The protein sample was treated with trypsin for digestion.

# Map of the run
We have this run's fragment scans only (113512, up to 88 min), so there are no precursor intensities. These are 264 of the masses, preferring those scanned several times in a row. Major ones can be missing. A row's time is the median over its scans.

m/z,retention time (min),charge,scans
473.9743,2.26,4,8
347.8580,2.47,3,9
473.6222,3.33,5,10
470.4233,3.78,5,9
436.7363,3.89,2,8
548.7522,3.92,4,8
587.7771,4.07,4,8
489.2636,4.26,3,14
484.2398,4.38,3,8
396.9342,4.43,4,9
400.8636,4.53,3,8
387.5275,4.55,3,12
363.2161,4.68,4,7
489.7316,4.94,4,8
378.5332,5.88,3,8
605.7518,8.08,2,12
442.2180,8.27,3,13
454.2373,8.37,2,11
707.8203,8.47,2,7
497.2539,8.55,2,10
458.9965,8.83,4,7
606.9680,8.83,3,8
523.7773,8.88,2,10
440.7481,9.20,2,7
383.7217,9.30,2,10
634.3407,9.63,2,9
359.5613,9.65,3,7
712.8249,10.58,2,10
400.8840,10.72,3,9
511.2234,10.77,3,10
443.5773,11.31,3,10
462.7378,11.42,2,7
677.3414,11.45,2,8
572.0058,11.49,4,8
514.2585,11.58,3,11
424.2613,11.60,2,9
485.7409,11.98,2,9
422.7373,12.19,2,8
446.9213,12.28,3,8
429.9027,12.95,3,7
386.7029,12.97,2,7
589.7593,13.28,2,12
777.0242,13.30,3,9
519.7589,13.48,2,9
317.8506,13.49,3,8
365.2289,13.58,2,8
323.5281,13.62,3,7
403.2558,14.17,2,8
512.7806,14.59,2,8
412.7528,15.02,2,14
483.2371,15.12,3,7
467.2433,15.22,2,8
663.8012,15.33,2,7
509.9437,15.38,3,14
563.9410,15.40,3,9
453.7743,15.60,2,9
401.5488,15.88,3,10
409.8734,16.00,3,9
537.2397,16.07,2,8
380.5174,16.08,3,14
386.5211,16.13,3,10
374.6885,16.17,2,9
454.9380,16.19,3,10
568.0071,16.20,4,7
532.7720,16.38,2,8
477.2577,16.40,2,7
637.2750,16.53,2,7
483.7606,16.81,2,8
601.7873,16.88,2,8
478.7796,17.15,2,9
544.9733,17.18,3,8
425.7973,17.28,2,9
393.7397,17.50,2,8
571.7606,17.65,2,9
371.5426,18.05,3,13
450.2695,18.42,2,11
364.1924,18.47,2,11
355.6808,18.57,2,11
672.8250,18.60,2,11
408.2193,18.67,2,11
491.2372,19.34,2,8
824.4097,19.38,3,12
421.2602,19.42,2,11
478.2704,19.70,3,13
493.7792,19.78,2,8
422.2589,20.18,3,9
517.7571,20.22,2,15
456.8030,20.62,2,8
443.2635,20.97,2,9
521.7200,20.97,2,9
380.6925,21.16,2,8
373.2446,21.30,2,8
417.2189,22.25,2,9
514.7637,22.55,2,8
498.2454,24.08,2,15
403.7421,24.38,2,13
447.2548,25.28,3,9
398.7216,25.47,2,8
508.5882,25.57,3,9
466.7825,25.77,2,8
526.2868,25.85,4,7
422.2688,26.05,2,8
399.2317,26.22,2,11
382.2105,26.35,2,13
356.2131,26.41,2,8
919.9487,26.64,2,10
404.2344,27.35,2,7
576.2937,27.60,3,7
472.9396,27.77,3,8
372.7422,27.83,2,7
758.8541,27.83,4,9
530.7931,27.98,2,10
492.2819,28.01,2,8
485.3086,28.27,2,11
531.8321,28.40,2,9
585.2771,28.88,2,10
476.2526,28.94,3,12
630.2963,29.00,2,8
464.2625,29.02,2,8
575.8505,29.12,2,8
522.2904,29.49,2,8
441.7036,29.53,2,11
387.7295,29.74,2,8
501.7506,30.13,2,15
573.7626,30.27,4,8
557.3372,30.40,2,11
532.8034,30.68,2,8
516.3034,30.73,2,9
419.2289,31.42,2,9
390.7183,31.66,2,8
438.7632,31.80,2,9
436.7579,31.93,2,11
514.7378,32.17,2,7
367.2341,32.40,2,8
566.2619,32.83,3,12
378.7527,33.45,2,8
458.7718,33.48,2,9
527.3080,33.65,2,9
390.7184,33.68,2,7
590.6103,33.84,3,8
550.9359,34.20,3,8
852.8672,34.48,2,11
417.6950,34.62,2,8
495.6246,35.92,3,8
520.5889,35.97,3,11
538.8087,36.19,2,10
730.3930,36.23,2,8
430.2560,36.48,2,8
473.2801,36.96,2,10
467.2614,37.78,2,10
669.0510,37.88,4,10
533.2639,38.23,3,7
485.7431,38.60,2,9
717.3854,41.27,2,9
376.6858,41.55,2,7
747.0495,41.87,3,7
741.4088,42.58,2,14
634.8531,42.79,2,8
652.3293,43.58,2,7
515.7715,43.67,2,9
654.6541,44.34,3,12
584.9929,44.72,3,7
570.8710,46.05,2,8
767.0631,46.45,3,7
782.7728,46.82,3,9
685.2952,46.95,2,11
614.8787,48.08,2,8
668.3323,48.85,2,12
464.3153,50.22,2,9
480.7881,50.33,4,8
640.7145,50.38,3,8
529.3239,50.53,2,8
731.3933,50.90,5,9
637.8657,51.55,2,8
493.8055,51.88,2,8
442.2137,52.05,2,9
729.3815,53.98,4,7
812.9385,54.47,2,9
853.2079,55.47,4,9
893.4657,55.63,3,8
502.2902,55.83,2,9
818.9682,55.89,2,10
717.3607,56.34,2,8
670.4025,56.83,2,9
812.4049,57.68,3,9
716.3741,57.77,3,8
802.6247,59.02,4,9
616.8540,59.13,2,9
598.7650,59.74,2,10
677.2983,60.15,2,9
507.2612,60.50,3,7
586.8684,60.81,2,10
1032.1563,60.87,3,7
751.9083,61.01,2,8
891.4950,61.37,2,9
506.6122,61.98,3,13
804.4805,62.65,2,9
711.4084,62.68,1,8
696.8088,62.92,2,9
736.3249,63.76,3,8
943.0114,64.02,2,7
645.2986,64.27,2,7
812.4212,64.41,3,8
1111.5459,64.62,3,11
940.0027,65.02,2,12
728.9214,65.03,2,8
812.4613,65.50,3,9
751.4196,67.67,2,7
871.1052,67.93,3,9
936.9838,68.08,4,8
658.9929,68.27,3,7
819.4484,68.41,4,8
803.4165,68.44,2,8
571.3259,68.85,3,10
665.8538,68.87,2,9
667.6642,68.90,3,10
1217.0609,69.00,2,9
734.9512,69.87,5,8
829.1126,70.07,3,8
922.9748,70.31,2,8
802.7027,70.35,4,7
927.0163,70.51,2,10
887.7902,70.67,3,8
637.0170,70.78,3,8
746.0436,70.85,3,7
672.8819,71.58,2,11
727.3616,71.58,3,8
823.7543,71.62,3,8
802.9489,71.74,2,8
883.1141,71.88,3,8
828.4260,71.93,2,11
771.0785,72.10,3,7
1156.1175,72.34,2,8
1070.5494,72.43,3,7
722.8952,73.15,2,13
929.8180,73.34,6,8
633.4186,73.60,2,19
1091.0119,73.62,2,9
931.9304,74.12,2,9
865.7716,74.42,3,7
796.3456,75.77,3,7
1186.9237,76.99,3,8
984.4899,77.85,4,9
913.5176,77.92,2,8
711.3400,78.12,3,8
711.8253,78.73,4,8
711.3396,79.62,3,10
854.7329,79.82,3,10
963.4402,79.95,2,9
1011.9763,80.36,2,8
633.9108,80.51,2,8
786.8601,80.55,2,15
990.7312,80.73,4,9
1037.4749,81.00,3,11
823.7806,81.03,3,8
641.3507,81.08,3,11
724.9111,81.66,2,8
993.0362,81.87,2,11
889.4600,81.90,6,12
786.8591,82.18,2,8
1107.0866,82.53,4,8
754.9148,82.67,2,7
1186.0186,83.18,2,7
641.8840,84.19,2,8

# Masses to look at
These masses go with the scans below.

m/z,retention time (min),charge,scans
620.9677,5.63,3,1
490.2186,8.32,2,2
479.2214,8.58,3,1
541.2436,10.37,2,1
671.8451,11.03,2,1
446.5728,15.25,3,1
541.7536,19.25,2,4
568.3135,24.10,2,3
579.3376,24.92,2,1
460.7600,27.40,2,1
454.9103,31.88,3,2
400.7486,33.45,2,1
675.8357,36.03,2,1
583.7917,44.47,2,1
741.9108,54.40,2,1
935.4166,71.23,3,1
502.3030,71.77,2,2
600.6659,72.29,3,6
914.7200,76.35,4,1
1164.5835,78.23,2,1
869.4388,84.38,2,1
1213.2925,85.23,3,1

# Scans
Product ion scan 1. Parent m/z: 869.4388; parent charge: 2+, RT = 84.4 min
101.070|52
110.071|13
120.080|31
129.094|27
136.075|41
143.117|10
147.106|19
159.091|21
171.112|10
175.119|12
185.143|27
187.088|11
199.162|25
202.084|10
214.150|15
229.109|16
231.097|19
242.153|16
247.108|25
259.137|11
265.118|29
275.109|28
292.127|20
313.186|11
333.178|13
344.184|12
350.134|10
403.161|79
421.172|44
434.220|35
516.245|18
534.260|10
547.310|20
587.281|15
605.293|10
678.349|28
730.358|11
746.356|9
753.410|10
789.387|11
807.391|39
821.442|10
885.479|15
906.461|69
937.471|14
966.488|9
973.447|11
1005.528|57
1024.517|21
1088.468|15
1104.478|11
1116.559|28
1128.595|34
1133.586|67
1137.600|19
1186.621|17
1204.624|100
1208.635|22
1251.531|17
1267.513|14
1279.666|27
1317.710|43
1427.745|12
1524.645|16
Call: EYQLAQVVEMLTGEK
Confidence: 99%
Next best: none
Peak labels:
* 101.070 = immonium Q
* 136.075 = immonium Y
* 265.118 = a2
* 292.127 = int(YQ)
* 313.186 = int(QLA)
* 333.178 = y3
* 403.161 = b3-H2O
* 421.172 = b3
* 434.220 = y4
* 516.245 = b4-H2O
* 534.260 = b4
* 547.310 = y5
* 587.281 = b5-H2O
* 605.293 = b5
* 678.349 = y6
* 789.387 = y7-H2O
* 807.391 = y7
* 906.461 = y8
* 1005.528 = y9
* 1116.559 = y10-NH3
* 1133.586 = y10
* 1186.621 = y11-H2O
* 1204.624 = y11
* 1317.710 = y12
* 1427.745 = y13-H2O

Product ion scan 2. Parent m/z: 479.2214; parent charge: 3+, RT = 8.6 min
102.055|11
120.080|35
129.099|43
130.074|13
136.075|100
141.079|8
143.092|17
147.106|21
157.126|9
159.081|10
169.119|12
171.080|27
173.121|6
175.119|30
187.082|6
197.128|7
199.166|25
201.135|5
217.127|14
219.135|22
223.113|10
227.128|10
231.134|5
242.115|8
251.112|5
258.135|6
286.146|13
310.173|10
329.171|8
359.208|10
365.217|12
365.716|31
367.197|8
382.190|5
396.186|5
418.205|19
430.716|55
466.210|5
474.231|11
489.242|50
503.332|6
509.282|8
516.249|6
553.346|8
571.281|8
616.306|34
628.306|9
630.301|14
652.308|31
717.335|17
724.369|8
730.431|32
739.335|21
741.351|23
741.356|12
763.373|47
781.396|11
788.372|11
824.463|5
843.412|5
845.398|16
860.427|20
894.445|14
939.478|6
Call: EKEFYSYANER
Confidence: 99%
Next best: none
Peak labels:
* 102.055 = a1
* 120.080 = immonium F
* 136.075 = immonium Y
* 175.119 = y1
* 418.205 = y3
* 489.242 = y4
* 516.249 = b4-H2O
* 652.308 = y5
* 739.335 = y6

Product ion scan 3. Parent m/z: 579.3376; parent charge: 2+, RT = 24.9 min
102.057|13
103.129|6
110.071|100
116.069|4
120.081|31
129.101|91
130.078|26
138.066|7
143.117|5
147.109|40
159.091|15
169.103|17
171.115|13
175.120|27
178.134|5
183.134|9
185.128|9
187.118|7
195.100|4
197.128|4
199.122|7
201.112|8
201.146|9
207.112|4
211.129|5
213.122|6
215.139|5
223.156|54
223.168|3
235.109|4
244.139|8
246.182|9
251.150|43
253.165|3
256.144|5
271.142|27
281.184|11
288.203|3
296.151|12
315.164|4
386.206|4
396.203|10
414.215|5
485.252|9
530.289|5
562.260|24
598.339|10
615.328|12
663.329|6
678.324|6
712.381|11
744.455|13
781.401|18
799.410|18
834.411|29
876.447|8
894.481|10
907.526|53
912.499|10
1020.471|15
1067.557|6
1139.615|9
Call: HLYALNSLVK
Confidence: 99%
Next best: none
Peak labels:
* 110.071 = immonium H
* 223.156 = a2
* 246.182 = y2
* 251.150 = b2
* 386.206 = int(ALNS)
* 396.203 = b3-H2O
* 414.215 = b3
* 485.252 = b4
* 598.339 = b5
* 712.381 = b6
* 744.455 = y7
* 781.401 = b7-H2O
* 799.410 = b7
* 894.481 = b8-H2O
* 907.526 = y8
* 912.499 = b8

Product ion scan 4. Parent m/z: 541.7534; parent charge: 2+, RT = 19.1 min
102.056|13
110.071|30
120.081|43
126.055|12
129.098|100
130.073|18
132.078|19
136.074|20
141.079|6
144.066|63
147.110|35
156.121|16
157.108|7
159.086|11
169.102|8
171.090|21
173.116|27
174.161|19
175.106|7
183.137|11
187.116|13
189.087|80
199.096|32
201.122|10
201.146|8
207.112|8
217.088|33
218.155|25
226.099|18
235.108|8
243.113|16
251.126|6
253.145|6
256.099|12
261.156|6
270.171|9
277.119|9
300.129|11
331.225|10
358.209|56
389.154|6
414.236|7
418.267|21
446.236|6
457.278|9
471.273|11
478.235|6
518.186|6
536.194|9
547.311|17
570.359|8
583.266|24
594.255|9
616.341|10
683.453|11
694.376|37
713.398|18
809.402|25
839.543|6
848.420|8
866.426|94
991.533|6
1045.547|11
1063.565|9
Call: DTGDFESIAK
Confidence: 99%
Next best: none
Peak labels:
* 102.056 = immonium E
* 120.081 = immonium F
* 147.110 = y1
* 189.087 = a2
* 201.122 = y2-NH3
* 418.267 = y4
* 518.186 = b5-H2O
* 536.194 = b5
* 547.311 = y5
* 694.376 = y6
* 809.402 = y7
* 848.420 = y8-H2O
* 866.426 = y8

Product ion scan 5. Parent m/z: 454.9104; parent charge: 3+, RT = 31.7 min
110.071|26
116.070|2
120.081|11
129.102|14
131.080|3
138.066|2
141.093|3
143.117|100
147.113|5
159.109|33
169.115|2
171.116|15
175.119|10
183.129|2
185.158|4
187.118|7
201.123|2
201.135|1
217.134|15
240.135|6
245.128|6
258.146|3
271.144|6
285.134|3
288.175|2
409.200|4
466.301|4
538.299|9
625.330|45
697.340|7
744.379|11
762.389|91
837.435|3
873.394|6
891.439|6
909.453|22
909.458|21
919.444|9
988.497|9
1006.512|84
Call: GISVPFHSSYLR
Confidence: 99%
Next best: none
Peak labels:
* 110.071 = immonium H
* 120.081 = immonium F
* 143.117 = a2
* 171.116 = b2
* 175.119 = y1
* 201.123 = int(IS)
* 217.134 = int(PF-CO)
* 240.135 = b3-H2O
* 245.128 = int(PF)
* 258.146 = b3
* 285.134 = int(FH)
* 538.299 = y4
* 625.330 = y5
* 744.379 = y6-H2O
* 762.389 = y6
* 891.439 = y7-H2O
* 909.458 = y7
* 988.497 = y8-H2O
* 1006.512 = y8

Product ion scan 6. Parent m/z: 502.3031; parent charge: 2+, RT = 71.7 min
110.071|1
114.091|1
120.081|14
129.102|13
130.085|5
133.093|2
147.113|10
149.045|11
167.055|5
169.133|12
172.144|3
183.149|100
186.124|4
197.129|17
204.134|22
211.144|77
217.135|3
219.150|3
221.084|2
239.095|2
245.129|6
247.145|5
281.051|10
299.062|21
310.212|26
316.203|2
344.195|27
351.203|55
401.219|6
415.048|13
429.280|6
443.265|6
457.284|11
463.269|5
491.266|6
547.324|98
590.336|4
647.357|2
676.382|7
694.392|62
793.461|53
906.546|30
Call: PLVFPVFGK
Confidence: 99%
Next best: none
Peak labels:
* 120.081 = immonium F
* 129.102 = y1-H2O
* 130.085 = y1-NH3
* 147.113 = y1
* 169.133 = int(PV-CO)
* 183.149 = a2
* 186.124 = y2-H2O
* 197.129 = int(PV)
* 204.134 = y2
* 211.144 = b2
* 217.135 = int(FP-CO)
* 219.150 = int(VF-CO)
* 245.129 = int(FP)
* 247.145 = int(VF)
* 310.212 = b3
* 344.195 = int(VFP)
* 351.203 = y3
* 401.219 = int(PVFG)
* 443.265 = int(VFPV)
* 457.284 = b4
* 491.266 = int(FPVF)
* 547.324 = y5
* 694.392 = y6
* 793.461 = y7
* 906.546 = y8

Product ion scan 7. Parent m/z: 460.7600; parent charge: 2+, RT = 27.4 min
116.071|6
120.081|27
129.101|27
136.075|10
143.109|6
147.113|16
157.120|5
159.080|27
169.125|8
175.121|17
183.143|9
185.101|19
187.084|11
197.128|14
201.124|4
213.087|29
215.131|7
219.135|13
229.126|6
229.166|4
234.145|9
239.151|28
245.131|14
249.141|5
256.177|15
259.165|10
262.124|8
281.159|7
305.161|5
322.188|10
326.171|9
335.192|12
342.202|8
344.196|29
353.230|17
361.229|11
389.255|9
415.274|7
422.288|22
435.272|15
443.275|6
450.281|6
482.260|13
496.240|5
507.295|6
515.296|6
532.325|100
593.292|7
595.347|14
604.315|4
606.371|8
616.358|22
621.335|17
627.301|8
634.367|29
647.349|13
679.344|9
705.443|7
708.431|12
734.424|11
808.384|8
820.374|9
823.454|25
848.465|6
Call: PDILFTSK
Confidence: 99%
Next best: none
Peak labels:
* 120.081 = immonium F
* 129.101 = y1-H2O
* 147.113 = y1
* 213.087 = b2
* 234.145 = y2
* 326.171 = b3
* 335.192 = y3
* 482.260 = y4
* 595.347 = y5
* 708.431 = y6
* 823.454 = y7

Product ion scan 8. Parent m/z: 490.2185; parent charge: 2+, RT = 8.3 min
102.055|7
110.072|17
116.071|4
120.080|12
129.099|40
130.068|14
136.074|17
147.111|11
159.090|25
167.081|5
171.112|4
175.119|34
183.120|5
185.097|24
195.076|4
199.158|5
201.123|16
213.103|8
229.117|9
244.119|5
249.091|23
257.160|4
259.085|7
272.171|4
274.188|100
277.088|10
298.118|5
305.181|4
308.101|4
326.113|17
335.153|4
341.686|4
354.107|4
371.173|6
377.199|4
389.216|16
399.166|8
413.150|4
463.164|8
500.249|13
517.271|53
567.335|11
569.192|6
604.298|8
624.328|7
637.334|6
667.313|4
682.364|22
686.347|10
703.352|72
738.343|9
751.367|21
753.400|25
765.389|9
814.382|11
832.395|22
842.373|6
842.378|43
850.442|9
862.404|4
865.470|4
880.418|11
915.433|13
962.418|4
Call: M[Oxidation]EWQDVR
Confidence: 99%
Next best: none
Peak labels:
* 102.055 = immonium E
* 159.090 = immonium W
* 175.119 = y1
* 249.091 = a2
* 257.160 = y2-NH3
* 274.188 = y2
* 277.088 = b2
* 389.216 = y3
* 399.166 = b3-CH4SO
* 463.164 = b3
* 500.249 = y4-NH3
* 517.271 = y4
* 703.352 = y5
* 814.382 = y6-H2O
* 832.395 = y6

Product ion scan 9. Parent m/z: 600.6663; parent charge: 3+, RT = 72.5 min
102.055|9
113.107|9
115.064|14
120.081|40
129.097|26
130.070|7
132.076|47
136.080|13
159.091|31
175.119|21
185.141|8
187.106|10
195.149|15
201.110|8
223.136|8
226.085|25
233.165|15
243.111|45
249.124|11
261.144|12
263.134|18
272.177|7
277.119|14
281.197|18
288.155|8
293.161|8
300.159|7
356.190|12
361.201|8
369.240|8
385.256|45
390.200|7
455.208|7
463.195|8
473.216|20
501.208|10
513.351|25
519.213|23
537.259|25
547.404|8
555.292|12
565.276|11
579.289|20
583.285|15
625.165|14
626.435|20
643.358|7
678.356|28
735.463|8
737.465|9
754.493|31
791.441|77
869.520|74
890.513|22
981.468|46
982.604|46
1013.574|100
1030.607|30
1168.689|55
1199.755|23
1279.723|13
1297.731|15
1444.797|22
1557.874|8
Call: NQLFEWLDQLKPLR
Confidence: 99%
Next best: none
Peak labels:
* 102.055 = immonium E
* 120.081 = immonium F
* 159.091 = immonium W
* 175.119 = y1
* 226.085 = b2-NH3
* 243.111 = b2
* 249.124 = int(FE-CO)
* 277.119 = int(FE)
* 356.190 = b3
* 369.240 = y6-NH3(2+)
* 385.256 = y3
* 390.200 = int(LFE)
* 463.195 = int(FEW)
* 513.351 = y4
* 626.435 = y5
* 737.465 = y6-NH3
* 754.493 = y6
* 869.520 = y7
* 982.604 = y8
* 1168.689 = y9
* 1279.723 = y10-H2O
* 1297.731 = y10
* 1444.797 = y11
* 1557.874 = y12

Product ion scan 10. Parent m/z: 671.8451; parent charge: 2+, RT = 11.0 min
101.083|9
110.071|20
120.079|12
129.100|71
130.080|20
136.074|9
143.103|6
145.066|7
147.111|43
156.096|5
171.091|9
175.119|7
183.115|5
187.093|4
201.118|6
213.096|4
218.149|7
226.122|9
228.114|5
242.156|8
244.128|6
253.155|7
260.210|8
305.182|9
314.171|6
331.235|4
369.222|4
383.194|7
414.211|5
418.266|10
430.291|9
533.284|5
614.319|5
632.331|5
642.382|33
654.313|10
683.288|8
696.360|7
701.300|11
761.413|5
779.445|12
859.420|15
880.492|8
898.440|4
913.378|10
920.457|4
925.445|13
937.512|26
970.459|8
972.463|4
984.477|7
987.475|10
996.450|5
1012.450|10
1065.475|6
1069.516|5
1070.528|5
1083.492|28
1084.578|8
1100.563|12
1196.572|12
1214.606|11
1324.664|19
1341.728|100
Call: SGNFGTHPDVALK
Confidence: 90%
Next best: none
Peak labels:
* 110.071 = immonium H
* 120.079 = immonium F
* 147.111 = y1
* 331.235 = y3
* 383.194 = int(PDVA)
* 642.382 = y6
* 683.288 = b7-H2O
* 701.300 = b7
* 779.445 = y7
* 880.492 = y8
* 913.378 = b9
* 937.512 = y9
* 1012.450 = b10
* 1065.475 = b11-H2O
* 1083.492 = b11
* 1084.578 = y10
* 1196.572 = b12

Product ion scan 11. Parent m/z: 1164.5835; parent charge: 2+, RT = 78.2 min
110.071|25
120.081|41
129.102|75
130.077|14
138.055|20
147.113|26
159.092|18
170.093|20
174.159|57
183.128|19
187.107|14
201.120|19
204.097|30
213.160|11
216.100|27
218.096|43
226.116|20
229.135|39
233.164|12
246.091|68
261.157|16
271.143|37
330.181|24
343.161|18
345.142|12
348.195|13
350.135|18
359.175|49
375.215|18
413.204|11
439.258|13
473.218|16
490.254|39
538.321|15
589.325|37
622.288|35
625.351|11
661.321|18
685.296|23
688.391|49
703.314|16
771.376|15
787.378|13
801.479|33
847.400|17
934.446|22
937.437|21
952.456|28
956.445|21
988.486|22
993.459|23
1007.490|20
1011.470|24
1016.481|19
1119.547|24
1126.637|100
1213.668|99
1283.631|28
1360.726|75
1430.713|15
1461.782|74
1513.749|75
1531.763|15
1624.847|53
Call: NMLNTEYTFSPEVIVVDLDK with an M+1 precursor
Confidence: 99%
Next best: none
Peak labels:
* 120.081 = immonium F
* 129.102 = y1-H2O
* 147.113 = y1
* 213.160 = int(VI)
* 216.100 = int(NT)
* 218.096 = a2
* 246.091 = b2
* 345.142 = int(NTE)
* 359.175 = b3
* 413.204 = int(SPEV)
* 439.258 = int(PEVI)
* 473.218 = b4
* 490.254 = y4
* 538.321 = int(PEVIV)
* 589.325 = y5
* 685.296 = b6-H2O
* 688.391 = y6
* 703.314 = b6
* 801.479 = y7
* 1126.637 = y10
* 1213.668 = y11
* 1360.726 = y12
* 1461.782 = y13
* 1624.847 = y14

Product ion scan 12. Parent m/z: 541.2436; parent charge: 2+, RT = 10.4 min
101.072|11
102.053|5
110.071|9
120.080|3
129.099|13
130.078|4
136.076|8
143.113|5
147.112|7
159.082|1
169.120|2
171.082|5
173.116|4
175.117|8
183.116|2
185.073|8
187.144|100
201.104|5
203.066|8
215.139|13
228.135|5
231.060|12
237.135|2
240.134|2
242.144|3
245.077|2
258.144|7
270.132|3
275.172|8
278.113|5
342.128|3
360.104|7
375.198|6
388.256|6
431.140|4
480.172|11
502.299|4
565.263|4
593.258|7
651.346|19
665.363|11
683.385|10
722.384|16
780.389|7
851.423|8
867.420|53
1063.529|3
Call: DDEALYAER
Confidence: 99%
Next best: none
Peak labels:
* 136.076 = immonium Y
* 175.117 = y1
* 203.066 = a2
* 231.060 = b2
* 360.104 = b3
* 375.198 = y3
* 431.140 = b4
* 651.346 = y5
* 722.384 = y6
* 851.423 = y7

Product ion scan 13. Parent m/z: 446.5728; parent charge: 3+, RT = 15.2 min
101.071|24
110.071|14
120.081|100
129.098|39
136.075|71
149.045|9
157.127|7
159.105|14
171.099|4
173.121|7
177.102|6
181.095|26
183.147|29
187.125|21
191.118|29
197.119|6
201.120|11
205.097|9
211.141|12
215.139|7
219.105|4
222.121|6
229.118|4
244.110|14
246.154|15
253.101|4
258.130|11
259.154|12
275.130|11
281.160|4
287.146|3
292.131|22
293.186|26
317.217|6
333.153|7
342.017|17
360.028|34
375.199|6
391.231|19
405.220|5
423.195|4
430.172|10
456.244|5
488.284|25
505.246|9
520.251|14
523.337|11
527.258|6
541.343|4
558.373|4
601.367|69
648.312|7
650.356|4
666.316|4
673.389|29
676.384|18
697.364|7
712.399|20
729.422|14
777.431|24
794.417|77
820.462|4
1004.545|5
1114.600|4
Call: FGQPLPGLHDQK with an M+1 precursor
Confidence: 45%
Next best: anything else (confidence 55%)
Peak labels:
* 101.071 = immonium Q
* 110.071 = immonium H
* 120.081 = immonium F
* 177.102 = a2
* 205.097 = b2
* 333.153 = b3
* 423.195 = int(GLHD)
* 520.251 = int(PGLHD)
* 527.258 = y4
* 648.312 = int(PGLHDQ)
* 697.364 = b7
* 794.417 = y7
* 1004.545 = y9
* 1114.600 = y10-H2O

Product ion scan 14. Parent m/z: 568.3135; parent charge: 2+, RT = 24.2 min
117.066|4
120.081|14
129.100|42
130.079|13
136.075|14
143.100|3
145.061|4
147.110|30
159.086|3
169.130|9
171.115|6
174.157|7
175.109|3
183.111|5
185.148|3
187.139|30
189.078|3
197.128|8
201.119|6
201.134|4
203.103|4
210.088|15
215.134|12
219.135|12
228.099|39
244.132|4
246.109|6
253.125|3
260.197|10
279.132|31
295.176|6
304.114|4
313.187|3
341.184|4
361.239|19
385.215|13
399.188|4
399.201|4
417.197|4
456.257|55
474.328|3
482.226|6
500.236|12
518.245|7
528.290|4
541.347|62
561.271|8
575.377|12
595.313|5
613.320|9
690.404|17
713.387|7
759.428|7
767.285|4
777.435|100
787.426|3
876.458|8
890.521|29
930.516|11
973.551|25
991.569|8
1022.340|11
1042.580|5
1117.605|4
Call: GSTLSDTITIK
Confidence: 99%
Next best: none
Peak labels:
* 117.066 = a2
* 145.061 = b2
* 147.110 = y1
* 228.099 = b3-H2O
* 246.109 = b3
* 260.197 = y2
* 304.114 = int(SDT)
* 341.184 = b4-H2O
* 417.197 = int(TLSD)
* 474.328 = y4
* 575.377 = y5
* 690.404 = y6
* 759.428 = y7-H2O
* 777.435 = y7
* 890.521 = y8
* 973.551 = y9-H2O
* 991.569 = y9

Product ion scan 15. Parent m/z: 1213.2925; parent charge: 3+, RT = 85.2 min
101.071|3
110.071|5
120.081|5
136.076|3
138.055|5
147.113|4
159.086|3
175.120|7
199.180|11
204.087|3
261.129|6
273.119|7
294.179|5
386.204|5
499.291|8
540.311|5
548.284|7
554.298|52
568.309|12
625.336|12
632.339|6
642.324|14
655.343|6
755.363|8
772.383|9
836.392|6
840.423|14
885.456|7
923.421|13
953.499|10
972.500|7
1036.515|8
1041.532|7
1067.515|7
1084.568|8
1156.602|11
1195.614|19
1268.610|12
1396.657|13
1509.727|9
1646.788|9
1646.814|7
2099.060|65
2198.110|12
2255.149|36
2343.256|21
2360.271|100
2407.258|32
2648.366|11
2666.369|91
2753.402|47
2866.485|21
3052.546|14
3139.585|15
Call: LISNASGELSPSQVGVPIIEHLQTMLSSSNPFER
Confidence: 99%
Next best: none
Peak labels:
* 101.071 = immonium Q
* 110.071 = immonium H
* 120.081 = immonium F
* 175.120 = y1
* 199.180 = a2
* 273.119 = int(SNA)
* 386.204 = int(ISNA)
* 499.291 = b5
* 548.284 = y4
* 568.309 = b6-H2O
* 625.336 = b7-H2O
* 755.363 = y13(2+)
* 772.383 = b8
* 836.392 = y7
* 923.421 = y8
* 972.500 = b10
* 1036.515 = y9
* 1041.532 = y18-NH3(2+)
* 1156.602 = b12
* 1268.610 = y11
* 1396.657 = y12
* 1509.727 = y13
* 1646.788 = y14
* 2099.060 = y18
* 2198.110 = y19
* 2255.149 = y20
* 2648.366 = y24-H2O
* 2666.369 = y24
* 2753.402 = y25
* 2866.485 = y26
* 3052.546 = y28
* 3139.585 = y29

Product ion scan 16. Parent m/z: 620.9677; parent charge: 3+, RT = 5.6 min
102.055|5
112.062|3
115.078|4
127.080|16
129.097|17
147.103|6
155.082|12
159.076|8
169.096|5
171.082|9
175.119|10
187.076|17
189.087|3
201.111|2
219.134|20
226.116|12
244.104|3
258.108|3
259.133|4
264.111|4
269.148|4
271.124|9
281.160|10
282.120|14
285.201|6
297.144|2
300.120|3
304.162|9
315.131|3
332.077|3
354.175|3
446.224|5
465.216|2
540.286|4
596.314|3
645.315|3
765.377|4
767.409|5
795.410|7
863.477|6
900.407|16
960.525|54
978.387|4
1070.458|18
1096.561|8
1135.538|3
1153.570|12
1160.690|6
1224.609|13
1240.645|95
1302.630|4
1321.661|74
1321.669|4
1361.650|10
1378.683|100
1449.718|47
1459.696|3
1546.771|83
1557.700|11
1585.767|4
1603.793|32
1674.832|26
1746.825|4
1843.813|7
Call: GEAGPAGPAGPAGPRGSP[Oxidation]GER
Confidence: 65%
Next best: GEAGPAGPAGP[Oxidation]AGPRGSPGER (confidence 5%); GEAGPAGPAGPAGP[Oxidation]RGSPGER (confidence 5%); anything else (confidence 25%)
The site of the modification is ambiguous.
Peak labels, assuming the first:
* 102.055 = immonium E
* 155.082 = int(GP)
* 159.076 = a2
* 169.096 = int(PA)
* 175.119 = y1
* 258.108 = b3
* 300.120 = int(P[Oxidation]GE)
* 304.162 = y2
* 315.131 = b4
* 765.377 = y17-NH3(2+)
* 1153.570 = y12
* 1224.609 = y13
* 1321.661 = y14
* 1361.650 = y15-NH3
* 1378.683 = y15
* 1449.718 = y16
* 1546.771 = y17
* 1603.793 = y18
* 1674.832 = y19

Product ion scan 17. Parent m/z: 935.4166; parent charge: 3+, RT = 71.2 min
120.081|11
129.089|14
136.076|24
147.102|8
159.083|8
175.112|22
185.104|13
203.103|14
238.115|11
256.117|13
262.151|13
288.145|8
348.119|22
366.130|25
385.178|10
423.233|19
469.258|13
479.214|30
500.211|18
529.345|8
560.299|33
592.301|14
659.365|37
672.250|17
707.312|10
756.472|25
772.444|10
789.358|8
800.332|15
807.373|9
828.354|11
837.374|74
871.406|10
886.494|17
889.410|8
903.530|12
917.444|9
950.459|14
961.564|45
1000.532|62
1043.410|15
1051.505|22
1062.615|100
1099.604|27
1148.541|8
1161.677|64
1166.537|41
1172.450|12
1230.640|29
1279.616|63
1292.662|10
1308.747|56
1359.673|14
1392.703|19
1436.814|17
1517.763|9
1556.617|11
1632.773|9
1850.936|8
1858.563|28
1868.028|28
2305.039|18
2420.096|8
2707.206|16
Call: PSAEDGDEELEDGTEMVNNIVHTFR
Confidence: 99%
Next best: none
Peak labels:
* 120.081 = immonium F
* 238.115 = b3-H2O
* 385.178 = b4
* 423.233 = y3
* 560.299 = y4
* 659.365 = y5
* 672.250 = b7
* 772.444 = y6
* 886.494 = y7
* 1000.532 = y8
* 1043.410 = b10
* 1099.604 = y9
* 1172.450 = b11
* 1230.640 = y10
* 1359.673 = y11
* 1517.763 = y13
* 1556.617 = b15-H2O
* 1632.773 = y14
* 2305.039 = y20
* 2420.096 = y21
* 2707.206 = y24

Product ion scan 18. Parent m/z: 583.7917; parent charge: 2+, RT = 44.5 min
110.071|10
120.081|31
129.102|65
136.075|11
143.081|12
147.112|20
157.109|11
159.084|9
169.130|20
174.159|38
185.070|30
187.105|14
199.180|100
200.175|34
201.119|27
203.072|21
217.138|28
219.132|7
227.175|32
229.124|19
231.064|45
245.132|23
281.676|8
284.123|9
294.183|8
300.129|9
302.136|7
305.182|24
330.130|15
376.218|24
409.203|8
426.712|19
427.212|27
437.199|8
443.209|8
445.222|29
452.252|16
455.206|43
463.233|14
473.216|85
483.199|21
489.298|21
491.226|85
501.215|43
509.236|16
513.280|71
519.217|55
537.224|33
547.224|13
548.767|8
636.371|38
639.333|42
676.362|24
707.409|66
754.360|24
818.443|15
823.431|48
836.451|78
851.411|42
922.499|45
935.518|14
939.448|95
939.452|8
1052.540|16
Call: DDVEAFLASAK with an M+1 precursor
Confidence: 99%
Next best: none
Peak labels:
* 120.081 = immonium F
* 129.102 = y1-H2O
* 147.112 = y1
* 231.064 = b2
* 302.136 = a3
* 305.182 = y3
* 330.130 = b3
* 376.218 = y4
* 489.298 = y5
* 636.371 = y6
* 707.409 = y7
* 818.443 = y8-H2O
* 836.451 = y8
* 935.518 = y9

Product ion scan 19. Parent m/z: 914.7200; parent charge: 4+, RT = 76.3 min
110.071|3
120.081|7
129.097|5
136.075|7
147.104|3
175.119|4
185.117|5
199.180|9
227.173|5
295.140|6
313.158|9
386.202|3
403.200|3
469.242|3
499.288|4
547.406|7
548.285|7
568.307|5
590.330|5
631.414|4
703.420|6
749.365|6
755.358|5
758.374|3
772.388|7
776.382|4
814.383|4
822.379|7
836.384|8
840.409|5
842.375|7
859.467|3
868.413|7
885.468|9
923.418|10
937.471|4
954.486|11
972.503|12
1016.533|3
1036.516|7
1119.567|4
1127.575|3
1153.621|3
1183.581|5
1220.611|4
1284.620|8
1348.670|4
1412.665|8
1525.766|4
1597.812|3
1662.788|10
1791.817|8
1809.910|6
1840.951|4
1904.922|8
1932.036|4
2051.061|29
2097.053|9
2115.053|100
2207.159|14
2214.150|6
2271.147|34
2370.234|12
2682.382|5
Call: LISNASGELSPSQVGVPIIEHLQTM[Oxidation]LSSSNPFER with an M+2 precursor
Confidence: 98%
Next best: none
Peak labels:
* 110.071 = immonium H
* 120.081 = immonium F
* 175.119 = y1
* 199.180 = a2
* 227.173 = b2
* 386.202 = int(ISNA)
* 469.242 = int(PSQVG)
* 499.288 = b5
* 548.285 = y4
* 568.307 = b6-H2O
* 590.330 = int(PIIEH)
* 703.420 = int(PIIEHL)
* 749.365 = y6
* 755.358 = b8-NH3
* 772.388 = b8
* 836.384 = y7
* 885.468 = b9
* 923.418 = y8
* 954.486 = b10-H2O
* 972.503 = b10
* 1036.516 = y9
* 1127.575 = y20-NH3(2+)
* 1284.620 = b13
* 1412.665 = y12
* 1525.766 = y28-H2O(2+)
* 1662.788 = y14
* 1791.817 = y15
* 1904.922 = y16
* 2051.061 = y18-CH4SO
* 2097.053 = y18-H2O
* 2115.053 = y18
* 2207.159 = y20-CH4SO
* 2214.150 = y19
* 2271.147 = y20
* 2370.234 = b23
* 2682.382 = y24

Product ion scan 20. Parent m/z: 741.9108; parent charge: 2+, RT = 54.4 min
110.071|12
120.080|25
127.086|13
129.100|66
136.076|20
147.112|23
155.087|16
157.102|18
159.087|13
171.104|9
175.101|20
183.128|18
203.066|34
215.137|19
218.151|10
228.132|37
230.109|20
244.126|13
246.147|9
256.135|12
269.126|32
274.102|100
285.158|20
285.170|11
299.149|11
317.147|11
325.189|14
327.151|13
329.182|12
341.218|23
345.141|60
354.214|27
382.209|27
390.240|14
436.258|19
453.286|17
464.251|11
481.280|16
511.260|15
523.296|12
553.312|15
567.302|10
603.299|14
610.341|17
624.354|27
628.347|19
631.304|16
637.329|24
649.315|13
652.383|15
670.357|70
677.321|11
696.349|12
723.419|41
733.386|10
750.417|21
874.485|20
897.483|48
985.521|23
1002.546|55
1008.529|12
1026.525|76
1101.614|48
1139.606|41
Call: unknown

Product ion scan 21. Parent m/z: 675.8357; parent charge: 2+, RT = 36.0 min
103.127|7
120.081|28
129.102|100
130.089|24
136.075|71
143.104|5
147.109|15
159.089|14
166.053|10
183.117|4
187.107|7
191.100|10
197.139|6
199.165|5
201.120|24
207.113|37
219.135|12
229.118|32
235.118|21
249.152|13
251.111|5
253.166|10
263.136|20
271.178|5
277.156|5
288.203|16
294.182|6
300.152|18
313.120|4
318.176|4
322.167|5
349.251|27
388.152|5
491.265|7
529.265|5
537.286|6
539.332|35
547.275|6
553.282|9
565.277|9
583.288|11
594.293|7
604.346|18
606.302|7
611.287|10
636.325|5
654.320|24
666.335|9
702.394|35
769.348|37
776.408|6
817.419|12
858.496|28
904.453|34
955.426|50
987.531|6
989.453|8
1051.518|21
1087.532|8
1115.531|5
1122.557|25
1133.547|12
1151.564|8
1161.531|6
Call: VEAFSDYPPLGR
Confidence: 99%
Next best: none
Peak labels:
* 120.081 = immonium F
* 136.075 = immonium Y
* 201.120 = a2
* 229.118 = b2
* 300.152 = b3
* 539.332 = y5
* 702.394 = y6
* 817.419 = y7
* 904.453 = y8
* 1051.518 = y9
* 1122.557 = y10

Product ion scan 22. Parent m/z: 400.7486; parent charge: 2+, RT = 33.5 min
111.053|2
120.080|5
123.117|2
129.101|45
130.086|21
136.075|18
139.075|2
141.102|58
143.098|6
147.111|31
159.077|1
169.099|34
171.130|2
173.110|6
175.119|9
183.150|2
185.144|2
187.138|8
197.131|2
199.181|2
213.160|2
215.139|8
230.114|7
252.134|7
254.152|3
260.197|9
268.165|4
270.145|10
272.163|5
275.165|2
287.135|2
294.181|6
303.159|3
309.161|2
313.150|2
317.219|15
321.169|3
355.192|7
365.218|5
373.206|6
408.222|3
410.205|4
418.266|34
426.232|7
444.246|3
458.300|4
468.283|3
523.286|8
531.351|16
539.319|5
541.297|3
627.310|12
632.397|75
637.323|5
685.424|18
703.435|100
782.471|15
Call: PATITGLK
Confidence: 99%
Next best: none
Peak labels:
* 129.101 = y1-H2O
* 130.086 = y1-NH3
* 141.102 = a2
* 147.111 = y1
* 159.077 = int(TG)
* 169.099 = b2
* 197.131 = int(TI-H2O)
* 215.139 = int(TI)
* 252.134 = b3-H2O
* 254.152 = int(ITG-H2O)
* 260.197 = y2
* 270.145 = b3
* 272.163 = int(ITG)
* 317.219 = y3
* 365.218 = b4-H2O
* 373.206 = int(TITG)
* 418.266 = y4
* 523.286 = b6-H2O
* 531.351 = y5
* 541.297 = b6
* 632.397 = y6
* 685.424 = y7-H2O
* 703.435 = y7

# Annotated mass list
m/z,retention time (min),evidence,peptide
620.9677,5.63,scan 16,GEAGPAGPAGPAGPRGSP[Oxidation]GER (uncertain)
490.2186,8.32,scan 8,M[Oxidation]EWQDVR
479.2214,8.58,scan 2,EKEFYSYANER
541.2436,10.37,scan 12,DDEALYAER
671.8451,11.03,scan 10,SGNFGTHPDVALK
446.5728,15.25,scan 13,FGQPLPGLHDQK with an M+1 precursor (only a guess)
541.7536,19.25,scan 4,DTGDFESIAK
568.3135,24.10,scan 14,GSTLSDTITIK
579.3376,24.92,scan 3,HLYALNSLVK
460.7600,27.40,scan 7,PDILFTSK
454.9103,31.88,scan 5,GISVPFHSSYLR
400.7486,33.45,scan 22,PATITGLK
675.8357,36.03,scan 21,VEAFSDYPPLGR
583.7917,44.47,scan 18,DDVEAFLASAK with an M+1 precursor
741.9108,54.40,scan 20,no label
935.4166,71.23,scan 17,PSAEDGDEELEDGTEMVNNIVHTFR
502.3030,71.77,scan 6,PLVFPVFGK
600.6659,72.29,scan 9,NQLFEWLDQLKPLR
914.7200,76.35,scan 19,LISNASGELSPSQVGVPIIEHLQTM[Oxidation]LSSSNPFER with an M+2 precursor
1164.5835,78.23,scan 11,NMLNTEYTFSPEVIVVDLDK with an M+1 precursor
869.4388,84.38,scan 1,EYQLAQVVEMLTGEK
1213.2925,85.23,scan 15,LISNASGELSPSQVGVPIIEHLQTMLSSSNPFER